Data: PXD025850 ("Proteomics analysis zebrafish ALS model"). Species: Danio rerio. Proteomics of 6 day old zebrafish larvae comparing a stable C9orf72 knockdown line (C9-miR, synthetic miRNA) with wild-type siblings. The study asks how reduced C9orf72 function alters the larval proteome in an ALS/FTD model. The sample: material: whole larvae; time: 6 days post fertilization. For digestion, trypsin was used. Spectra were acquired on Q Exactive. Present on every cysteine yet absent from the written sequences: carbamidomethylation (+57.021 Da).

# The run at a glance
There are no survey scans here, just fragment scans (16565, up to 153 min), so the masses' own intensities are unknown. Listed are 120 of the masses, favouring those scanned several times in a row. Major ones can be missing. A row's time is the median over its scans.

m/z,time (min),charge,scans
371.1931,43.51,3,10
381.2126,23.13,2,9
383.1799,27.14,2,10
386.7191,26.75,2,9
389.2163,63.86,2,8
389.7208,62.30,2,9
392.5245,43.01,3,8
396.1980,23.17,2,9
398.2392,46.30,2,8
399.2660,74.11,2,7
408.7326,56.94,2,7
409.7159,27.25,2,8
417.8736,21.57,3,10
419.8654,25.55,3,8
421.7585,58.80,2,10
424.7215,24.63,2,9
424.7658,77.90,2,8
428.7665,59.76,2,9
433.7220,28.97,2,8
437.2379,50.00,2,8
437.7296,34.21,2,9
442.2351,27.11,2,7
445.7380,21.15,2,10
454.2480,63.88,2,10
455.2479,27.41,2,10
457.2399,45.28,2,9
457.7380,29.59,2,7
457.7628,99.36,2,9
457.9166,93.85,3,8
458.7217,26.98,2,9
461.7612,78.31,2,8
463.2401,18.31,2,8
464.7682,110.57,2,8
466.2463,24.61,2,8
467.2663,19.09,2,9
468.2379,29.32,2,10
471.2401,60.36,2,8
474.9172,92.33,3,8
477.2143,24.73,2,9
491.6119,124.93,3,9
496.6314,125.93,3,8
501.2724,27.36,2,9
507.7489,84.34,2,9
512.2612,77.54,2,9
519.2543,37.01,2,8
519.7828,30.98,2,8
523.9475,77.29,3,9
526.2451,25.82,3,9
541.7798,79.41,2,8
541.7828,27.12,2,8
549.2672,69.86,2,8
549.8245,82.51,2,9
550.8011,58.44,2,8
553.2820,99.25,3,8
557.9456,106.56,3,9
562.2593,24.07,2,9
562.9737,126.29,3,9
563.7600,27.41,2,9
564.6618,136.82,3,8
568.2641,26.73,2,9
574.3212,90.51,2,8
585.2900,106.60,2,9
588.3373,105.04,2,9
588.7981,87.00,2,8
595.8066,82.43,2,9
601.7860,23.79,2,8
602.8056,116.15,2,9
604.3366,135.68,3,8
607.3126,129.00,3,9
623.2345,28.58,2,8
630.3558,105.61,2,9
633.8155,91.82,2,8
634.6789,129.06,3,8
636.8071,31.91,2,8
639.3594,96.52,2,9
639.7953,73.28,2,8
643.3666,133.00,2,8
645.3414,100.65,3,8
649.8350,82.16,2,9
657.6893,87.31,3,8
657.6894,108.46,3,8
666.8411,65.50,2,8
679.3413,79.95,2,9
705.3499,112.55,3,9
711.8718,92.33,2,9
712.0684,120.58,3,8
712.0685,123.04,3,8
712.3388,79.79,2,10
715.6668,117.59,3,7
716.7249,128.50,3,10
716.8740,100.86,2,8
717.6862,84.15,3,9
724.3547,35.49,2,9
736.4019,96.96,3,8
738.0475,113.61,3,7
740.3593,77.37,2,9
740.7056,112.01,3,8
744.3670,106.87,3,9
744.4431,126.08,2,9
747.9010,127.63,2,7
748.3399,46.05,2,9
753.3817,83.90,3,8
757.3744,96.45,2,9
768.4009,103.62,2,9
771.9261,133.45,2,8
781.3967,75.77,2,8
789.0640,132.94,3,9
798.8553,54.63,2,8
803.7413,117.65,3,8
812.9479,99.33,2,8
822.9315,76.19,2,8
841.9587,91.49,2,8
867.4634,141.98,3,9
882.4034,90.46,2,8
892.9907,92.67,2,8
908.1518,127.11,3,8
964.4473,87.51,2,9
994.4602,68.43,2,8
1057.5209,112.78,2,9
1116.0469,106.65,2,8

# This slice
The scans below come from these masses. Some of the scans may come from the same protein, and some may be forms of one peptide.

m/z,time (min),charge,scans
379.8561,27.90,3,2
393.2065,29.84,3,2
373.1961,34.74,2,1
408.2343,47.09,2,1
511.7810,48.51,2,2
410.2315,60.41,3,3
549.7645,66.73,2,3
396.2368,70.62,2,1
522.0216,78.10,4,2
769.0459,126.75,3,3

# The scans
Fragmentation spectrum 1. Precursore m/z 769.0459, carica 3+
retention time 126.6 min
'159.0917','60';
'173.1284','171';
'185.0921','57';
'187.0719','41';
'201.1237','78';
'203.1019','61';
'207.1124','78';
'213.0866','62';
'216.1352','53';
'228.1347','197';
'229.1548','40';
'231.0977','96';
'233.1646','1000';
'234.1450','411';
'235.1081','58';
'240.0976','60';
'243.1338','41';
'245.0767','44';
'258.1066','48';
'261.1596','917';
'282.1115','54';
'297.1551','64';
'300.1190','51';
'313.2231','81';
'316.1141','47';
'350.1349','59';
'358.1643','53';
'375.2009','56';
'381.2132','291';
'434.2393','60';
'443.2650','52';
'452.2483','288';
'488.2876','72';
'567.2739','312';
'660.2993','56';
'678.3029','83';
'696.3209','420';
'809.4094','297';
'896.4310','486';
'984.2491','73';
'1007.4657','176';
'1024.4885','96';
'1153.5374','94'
Peak labels: 234.1450 (y2); 381.2132 (y3); 452.2483 (y4); 567.2739 (y5); 696.3209 (y6); 809.4094 (y7); 896.4310 (y8); 1024.4885 (y9); 1153.5374 (y10); 261.1596 (b2); 488.2876 (b5); 216.1352 (y2-H2O); 434.2393 (y4-H2O); 678.3029 (y6-H2O); 1007.4657 (y9-NH3); 233.1646 (a2); 173.1284 (int(LS-CO)); 185.0921 (int(TT-H2O)); 187.0719 (int(DA)); 201.1237 (int(LS)); 203.1019 (int(TT)); 207.1124 (int(SF-CO)); 213.0866 (int(TE-H2O)); 228.1347 (int(IGG)); 231.0977 (int(TE)); 235.1081 (int(SF)); 240.0976 (int(EQ-H2O)); 243.1338 (int(LE)); 245.0767 (int(ED)); 258.1066 (int(EQ)); 316.1141 (int(EDA)); 350.1349 (int(SFD)); 375.2009 (int(FIGG))
Possible sequences:
  LFIGGLSFDTTEQSLEDAFSK (99%)
From: Cold-inducible RNA-binding protein A (cirbpa, Q566W6)

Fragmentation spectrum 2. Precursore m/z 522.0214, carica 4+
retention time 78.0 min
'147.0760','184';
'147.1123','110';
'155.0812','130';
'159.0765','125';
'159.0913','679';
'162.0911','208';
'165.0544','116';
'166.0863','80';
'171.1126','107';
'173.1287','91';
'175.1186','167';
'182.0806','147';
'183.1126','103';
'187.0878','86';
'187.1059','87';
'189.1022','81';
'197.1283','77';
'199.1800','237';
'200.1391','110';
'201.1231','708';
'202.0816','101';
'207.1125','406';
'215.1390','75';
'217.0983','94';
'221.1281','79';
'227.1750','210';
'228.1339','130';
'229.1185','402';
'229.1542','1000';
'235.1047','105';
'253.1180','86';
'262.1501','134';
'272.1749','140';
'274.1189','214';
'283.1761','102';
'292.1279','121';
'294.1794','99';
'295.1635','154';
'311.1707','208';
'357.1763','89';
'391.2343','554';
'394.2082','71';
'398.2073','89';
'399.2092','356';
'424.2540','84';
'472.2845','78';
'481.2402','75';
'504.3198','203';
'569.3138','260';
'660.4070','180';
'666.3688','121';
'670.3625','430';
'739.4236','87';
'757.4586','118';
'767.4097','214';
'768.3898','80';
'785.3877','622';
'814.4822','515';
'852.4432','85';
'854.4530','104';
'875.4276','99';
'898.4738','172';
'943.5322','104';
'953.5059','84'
Peak labels: 175.1186 (y1); 262.1501 (y2); 399.2092 (y3); 569.3138 (y5); 670.3625 (y6); 785.3877 (y7); 898.4738 (y8); 235.1047 (b2); 217.0983 (b2-H2O); 207.1125 (a2); 159.0913 (W immonium)
Possible sequences:
  FSTGANRPGIWIDTGIHSR (75%)
  FSTGANRPGIWIDTGLHSR (15%)
The sequence fits with Ile and with Leu.
From: Carboxypeptidase A1 (cpa5, Q6PHV5)

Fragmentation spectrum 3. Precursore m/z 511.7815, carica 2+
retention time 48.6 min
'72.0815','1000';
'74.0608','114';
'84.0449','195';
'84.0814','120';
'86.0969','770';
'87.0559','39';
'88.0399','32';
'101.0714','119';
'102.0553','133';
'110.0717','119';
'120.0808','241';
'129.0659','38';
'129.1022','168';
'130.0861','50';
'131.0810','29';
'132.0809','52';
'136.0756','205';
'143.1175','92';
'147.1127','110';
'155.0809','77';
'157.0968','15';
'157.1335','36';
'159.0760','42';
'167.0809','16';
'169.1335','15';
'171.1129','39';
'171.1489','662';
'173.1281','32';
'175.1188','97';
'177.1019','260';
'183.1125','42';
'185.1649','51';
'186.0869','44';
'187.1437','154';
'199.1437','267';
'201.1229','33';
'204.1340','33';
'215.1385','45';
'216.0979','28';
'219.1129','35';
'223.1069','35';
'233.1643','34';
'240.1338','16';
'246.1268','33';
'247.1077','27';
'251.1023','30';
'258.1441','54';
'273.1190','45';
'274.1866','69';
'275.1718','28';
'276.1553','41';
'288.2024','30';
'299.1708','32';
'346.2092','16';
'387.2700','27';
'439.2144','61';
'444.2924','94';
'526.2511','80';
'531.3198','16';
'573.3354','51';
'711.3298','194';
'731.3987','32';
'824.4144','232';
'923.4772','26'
Peak labels: 147.1127 (y1); 276.1553 (y2); 439.2144 (y3); 526.2511 (y4); 711.3298 (y6); 824.4144 (y7); 923.4772 (y8); 199.1437 (b2); 129.1022 (y1-H2O); 130.0861 (y1-NH3); 258.1441 (y2-H2O); 171.1489 (a2); 143.1175 (int(IG-CO)); 171.1129 (int(IG)); 186.0869 (int(GQ)); 216.0979 (int(QS)); 223.1069 (int(SY-CO)); 251.1023 (int(SY)); 273.1190 (int(GQS)); 299.1708 (int(IGQ)); 72.0815 (V immonium); 84.0449 (E-H2O immonium); 84.0814 (K-NH3 immonium); 86.0969 (L/I immonium); 101.0714 (Q immonium); 102.0553 (E immonium); 136.0756 (Y immonium)
Possible sequences:
  VVIGQSYEK (99%)
From: Carboxypeptidase A1 (cpa5, Q6PHV5)

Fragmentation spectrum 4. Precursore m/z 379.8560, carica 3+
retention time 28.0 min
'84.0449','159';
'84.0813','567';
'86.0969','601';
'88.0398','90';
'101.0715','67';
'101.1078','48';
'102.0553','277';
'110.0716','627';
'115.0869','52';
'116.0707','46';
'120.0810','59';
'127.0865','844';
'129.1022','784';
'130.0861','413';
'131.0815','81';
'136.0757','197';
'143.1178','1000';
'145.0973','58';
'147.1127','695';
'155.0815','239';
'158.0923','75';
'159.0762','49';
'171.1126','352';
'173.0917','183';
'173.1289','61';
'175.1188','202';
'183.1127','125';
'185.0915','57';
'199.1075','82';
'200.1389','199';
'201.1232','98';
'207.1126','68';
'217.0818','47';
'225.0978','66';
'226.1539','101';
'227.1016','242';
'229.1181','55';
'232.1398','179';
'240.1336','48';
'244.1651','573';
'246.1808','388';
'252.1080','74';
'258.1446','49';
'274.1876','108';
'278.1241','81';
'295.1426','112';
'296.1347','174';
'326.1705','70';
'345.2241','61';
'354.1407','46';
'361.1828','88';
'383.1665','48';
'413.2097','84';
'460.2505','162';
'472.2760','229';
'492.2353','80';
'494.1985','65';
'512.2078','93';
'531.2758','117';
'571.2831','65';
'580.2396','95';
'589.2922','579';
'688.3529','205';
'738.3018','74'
Peak labels: 147.1127 (y1); 246.1808 (y2); 472.2760 (y4); 688.3529 (y6); 413.2097 (y7^2); 155.0815 (b2); 129.1022 (y1-H2O); 130.0861 (y1-NH3); 295.1426 (b4-H2O); 127.0865 (a2); 278.1241 (int(SAH-H2O)); 296.1347 (int(SAH)); 326.1705 (int(PEV)); 354.1407 (int(HSE)); 383.1665 (int(SAHS)); 84.0449 (E-H2O immonium); 84.0813 (K-NH3 immonium); 101.1078 (K immonium); 102.0553 (E immonium); 110.0716 (H immonium)
Possible sequences:
  GPSAHSEPEVK (99%)
From: Carboxypeptidase A1 (cpa5, Q6PHV5)

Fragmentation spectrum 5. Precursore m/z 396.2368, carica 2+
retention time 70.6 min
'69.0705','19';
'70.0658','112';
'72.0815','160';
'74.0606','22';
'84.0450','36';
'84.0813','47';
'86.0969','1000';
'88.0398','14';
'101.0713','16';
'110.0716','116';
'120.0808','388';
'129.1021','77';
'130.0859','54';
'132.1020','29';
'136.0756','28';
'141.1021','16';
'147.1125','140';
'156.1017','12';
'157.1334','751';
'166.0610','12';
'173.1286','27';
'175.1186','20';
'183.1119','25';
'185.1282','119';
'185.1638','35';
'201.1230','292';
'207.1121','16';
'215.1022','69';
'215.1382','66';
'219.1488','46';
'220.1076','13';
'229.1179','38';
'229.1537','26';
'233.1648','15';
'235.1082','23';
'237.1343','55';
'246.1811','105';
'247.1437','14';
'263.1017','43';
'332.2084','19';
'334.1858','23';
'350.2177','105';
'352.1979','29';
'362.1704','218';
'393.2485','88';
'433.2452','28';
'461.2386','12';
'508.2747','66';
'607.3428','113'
Peak labels: 147.1125 (y1); 246.1811 (y2); 393.2485 (y3); 508.2747 (y4); 607.3428 (y5); 185.1282 (b2); 129.1021 (y1-H2O); 130.0859 (y1-NH3); 229.1537 (y2-NH3); 157.1334 (a2); 215.1022 (int(VD)); 219.1488 (int(FV-CO)); 235.1082 (int(DF-CO)); 247.1437 (int(FV)); 263.1017 (int(DF)); 362.1704 (int(VDF)); 461.2386 (int(VDFV)); 72.0815 (V immonium); 84.0813 (K-NH3 immonium); 86.0969 (L/I immonium); 88.0398 (D immonium); 120.0808 (F immonium)
Possible sequences:
  AIVDFVK (95%)
From: Carboxypeptidase A1 (cpa5, Q6PHV5)

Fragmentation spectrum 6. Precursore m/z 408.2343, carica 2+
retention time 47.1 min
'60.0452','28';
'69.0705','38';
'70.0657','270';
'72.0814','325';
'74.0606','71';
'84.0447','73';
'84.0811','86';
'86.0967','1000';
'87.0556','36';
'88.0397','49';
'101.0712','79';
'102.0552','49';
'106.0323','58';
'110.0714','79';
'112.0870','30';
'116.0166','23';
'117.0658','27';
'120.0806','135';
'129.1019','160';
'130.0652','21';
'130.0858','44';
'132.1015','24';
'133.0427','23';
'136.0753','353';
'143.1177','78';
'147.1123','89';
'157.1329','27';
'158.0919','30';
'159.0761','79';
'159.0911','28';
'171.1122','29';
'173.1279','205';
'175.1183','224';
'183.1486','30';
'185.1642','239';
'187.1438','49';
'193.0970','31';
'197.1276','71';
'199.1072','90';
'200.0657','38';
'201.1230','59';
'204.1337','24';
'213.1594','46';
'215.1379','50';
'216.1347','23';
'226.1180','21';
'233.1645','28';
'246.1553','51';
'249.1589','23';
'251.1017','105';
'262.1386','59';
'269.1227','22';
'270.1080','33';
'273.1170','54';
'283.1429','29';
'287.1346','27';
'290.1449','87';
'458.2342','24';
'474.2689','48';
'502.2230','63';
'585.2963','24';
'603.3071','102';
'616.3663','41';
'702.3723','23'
Peak labels: 175.1183 (y1); 290.1449 (y2); 474.2689 (y4); 603.3071 (y5); 702.3723 (y6); 213.1594 (b2); 158.0919 (y1-NH3); 273.1170 (y2-NH3); 585.2963 (y5-H2O); 185.1642 (a2); 72.0814 (V immonium); 84.0447 (E-H2O immonium); 86.0967 (L/I immonium); 88.0397 (D immonium); 102.0552 (E immonium); 112.0870 (R-NH3 immonium)
Possible sequences:
  IVEALDR (98%)
From: Endothelin-converting enzyme 2b isoform X1 (ece2b, A0AC58HBR7)

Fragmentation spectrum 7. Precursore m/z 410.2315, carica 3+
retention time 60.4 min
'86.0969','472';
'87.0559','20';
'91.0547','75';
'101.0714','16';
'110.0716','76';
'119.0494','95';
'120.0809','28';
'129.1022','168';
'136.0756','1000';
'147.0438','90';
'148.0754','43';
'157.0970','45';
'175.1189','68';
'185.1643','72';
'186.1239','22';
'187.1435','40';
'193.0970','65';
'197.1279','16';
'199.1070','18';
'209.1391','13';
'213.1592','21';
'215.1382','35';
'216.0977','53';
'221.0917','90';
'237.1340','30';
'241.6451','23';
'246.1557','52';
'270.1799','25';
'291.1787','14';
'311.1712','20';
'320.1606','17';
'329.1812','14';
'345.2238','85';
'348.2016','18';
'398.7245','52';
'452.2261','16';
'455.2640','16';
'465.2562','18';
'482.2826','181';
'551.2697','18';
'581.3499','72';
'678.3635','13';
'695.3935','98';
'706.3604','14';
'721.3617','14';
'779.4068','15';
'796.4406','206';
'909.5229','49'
Peak labels: 175.1189 (y1); 246.1557 (y2); 345.2238 (y3); 482.2826 (y4); 241.6451 (y4^2); 581.3499 (y5); 291.1787 (y5^2); 695.3935 (y6); 348.2016 (y6^2); 796.4406 (y7); 398.7245 (y7^2); 909.5229 (y8); 455.2640 (y8^2); 221.0917 (b2); 320.1606 (b3); 465.2562 (y4-NH3); 678.3635 (y6-NH3); 193.0970 (a2); 129.1022 (int(GV-CO)); 157.0970 (int(GV)); 185.1643 (int(VI-CO)); 187.1435 (int(IT-CO)); 197.1279 (int(IT-H2O)); 209.1391 (int(VH-CO)); 213.1592 (int(VI)); 215.1382 (int(IT)); 216.0977 (int(TN)); 237.1340 (int(VH)); 270.1799 (int(GVI)); 311.1712 (int(ITN-H2O)); 329.1812 (int(ITN)); 452.2261 (int(TNVH)); 86.0969 (L/I immonium); 87.0559 (N immonium); 110.0716 (H immonium); 136.0756 (Y immonium)
Possible sequences:
  YGVITNVHVAR (99%)
From: Cold-inducible RNA-binding protein A (cirbpa, Q566W6)

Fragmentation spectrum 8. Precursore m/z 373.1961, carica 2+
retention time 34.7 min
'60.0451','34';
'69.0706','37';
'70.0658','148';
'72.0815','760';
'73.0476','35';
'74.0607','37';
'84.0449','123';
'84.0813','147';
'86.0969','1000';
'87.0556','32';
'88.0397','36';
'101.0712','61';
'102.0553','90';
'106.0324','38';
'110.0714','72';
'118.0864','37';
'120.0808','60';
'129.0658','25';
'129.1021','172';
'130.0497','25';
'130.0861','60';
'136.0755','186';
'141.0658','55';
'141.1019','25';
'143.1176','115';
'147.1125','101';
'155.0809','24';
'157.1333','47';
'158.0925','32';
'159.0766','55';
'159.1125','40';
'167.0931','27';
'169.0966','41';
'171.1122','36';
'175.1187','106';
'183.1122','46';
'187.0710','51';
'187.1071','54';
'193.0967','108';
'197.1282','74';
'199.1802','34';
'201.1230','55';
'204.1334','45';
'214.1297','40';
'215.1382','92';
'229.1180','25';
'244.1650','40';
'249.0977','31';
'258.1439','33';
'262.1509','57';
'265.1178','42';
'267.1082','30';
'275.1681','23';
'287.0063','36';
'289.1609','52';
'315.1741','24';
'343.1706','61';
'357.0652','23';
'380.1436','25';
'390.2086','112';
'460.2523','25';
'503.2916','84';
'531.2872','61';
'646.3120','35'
Peak labels: 175.1187 (y1); 262.1509 (y2); 460.2523 (y4); 531.2872 (y5); 158.0925 (y1-NH3); 187.1071 (a2); 258.1439 (a3); 60.0451 (S immonium); 70.0658 (P immonium); 74.0607 (T immonium)
Possible sequences:
  [Acetyl]-ATATPSR (60%)
  other (40%)
From: Lamin-B2 (lmnb2, B3DFN3), if the peptide is right

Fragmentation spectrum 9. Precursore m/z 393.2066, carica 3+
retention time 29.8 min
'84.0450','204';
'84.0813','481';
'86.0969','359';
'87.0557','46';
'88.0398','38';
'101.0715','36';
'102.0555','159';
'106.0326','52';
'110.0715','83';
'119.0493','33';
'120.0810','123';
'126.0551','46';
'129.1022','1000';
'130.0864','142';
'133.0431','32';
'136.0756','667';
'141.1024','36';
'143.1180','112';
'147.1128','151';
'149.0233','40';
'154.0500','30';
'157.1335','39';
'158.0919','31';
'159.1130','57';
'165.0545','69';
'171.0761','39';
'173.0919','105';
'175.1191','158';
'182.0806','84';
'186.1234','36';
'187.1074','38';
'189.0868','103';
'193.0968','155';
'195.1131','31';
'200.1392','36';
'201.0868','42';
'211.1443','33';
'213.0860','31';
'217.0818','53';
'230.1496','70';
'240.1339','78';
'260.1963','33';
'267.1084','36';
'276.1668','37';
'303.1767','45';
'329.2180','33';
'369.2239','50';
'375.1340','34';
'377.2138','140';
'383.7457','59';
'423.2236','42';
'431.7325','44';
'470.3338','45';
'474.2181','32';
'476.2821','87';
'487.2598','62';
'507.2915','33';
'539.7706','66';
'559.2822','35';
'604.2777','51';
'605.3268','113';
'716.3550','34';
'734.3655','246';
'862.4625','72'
Peak labels: 175.1191 (y1); 276.1668 (y2); 377.2138 (y3); 476.2821 (y4); 605.3268 (y5); 734.3655 (y6); 862.4625 (y7); 431.7325 (y7^2); 539.7706 (y9^2); 187.1074 (b2); 158.0919 (y1-NH3); 716.3550 (y6-H2O); 423.2236 (y7-NH3^2); 159.1130 (a2); 84.0450 (E-H2O immonium); 84.0813 (K-NH3 immonium); 102.0555 (E immonium)
Possible sequences:
  VSEKEEVTTR (99%)
From: Lamin-B2 (lmnb2, B3DFN3)

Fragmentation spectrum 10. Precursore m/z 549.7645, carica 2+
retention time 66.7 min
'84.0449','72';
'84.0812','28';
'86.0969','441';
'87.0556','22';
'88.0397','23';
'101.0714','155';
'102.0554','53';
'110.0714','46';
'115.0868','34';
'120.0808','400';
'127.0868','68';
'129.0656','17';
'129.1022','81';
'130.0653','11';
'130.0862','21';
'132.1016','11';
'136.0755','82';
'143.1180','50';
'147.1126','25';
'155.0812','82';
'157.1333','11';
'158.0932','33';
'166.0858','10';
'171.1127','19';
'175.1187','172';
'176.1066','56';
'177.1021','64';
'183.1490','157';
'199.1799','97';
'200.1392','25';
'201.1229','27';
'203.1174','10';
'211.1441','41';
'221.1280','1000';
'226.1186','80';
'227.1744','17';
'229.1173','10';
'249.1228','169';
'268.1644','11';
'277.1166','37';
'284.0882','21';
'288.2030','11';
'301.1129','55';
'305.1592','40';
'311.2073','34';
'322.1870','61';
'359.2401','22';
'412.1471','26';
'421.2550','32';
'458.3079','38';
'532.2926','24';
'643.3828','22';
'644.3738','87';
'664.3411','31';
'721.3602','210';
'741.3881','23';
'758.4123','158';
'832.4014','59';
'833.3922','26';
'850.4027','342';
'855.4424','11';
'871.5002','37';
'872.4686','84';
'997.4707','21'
Peak labels: 175.1187 (y1); 322.1870 (y2); 421.2550 (y3); 664.3411 (y5); 721.3602 (y6); 850.4027 (y7); 997.4707 (y8); 249.1228 (b2); 158.0932 (y1-NH3); 305.1592 (y2-NH3); 221.1280 (a2); 277.1166 (int(FE)); 301.1129 (int(GDQ)); 84.0449 (E-H2O immonium); 88.0397 (D immonium); 101.0714 (Q immonium); 102.0554 (E immonium); 120.0808 (F immonium)
Possible sequences:
  TFEGDQVFR (99%)
From: Carboxypeptidase A1 (cpa5, Q6PHV5)
Likely also present: AGPLNGEVALR (2+, m/z 548.81): 129.0656 (b2); 226.1186 (b3); 288.2030 (y2); 359.2401 (y3); 458.3079 (y4); 644.3738 (y6); 758.4123 (y7); 871.5002 (y8)

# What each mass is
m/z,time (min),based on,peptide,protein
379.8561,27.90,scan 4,GPSAHSEPEVK,cpa5
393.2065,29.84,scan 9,VSEKEEVTTR,lmnb2
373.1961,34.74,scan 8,[Acetyl]-ATATPSR (uncertain),"lmnb2, if the peptide is right"
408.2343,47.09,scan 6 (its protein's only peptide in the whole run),IVEALDR,ece2b (rests on one peptide)
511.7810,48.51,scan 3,VVIGQSYEK,cpa5
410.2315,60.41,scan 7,YGVITNVHVAR,cirbpa
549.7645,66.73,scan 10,TFEGDQVFR,cpa5
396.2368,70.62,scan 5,AIVDFVK,cpa5
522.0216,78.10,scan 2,FSTGANRPGIWIDTGIHSR (I or L uncertain),cpa5
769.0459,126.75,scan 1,LFIGGLSFDTTEQSLEDAFSK,cirbpa

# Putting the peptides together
- Scans 1 and 7: 2 peptides of Cold-inducible RNA-binding protein A (cirbpa, Q566W6). These scans cover residues 7-38 of its 185 residues.
- Scans 2, 3, 4, 5 and 10: 5 peptides of Carboxypeptidase A1 (cpa5, Q6PHV5). These scans cover residues 19-27, 147-155, 163-181 and 277-294 of its 419 residues.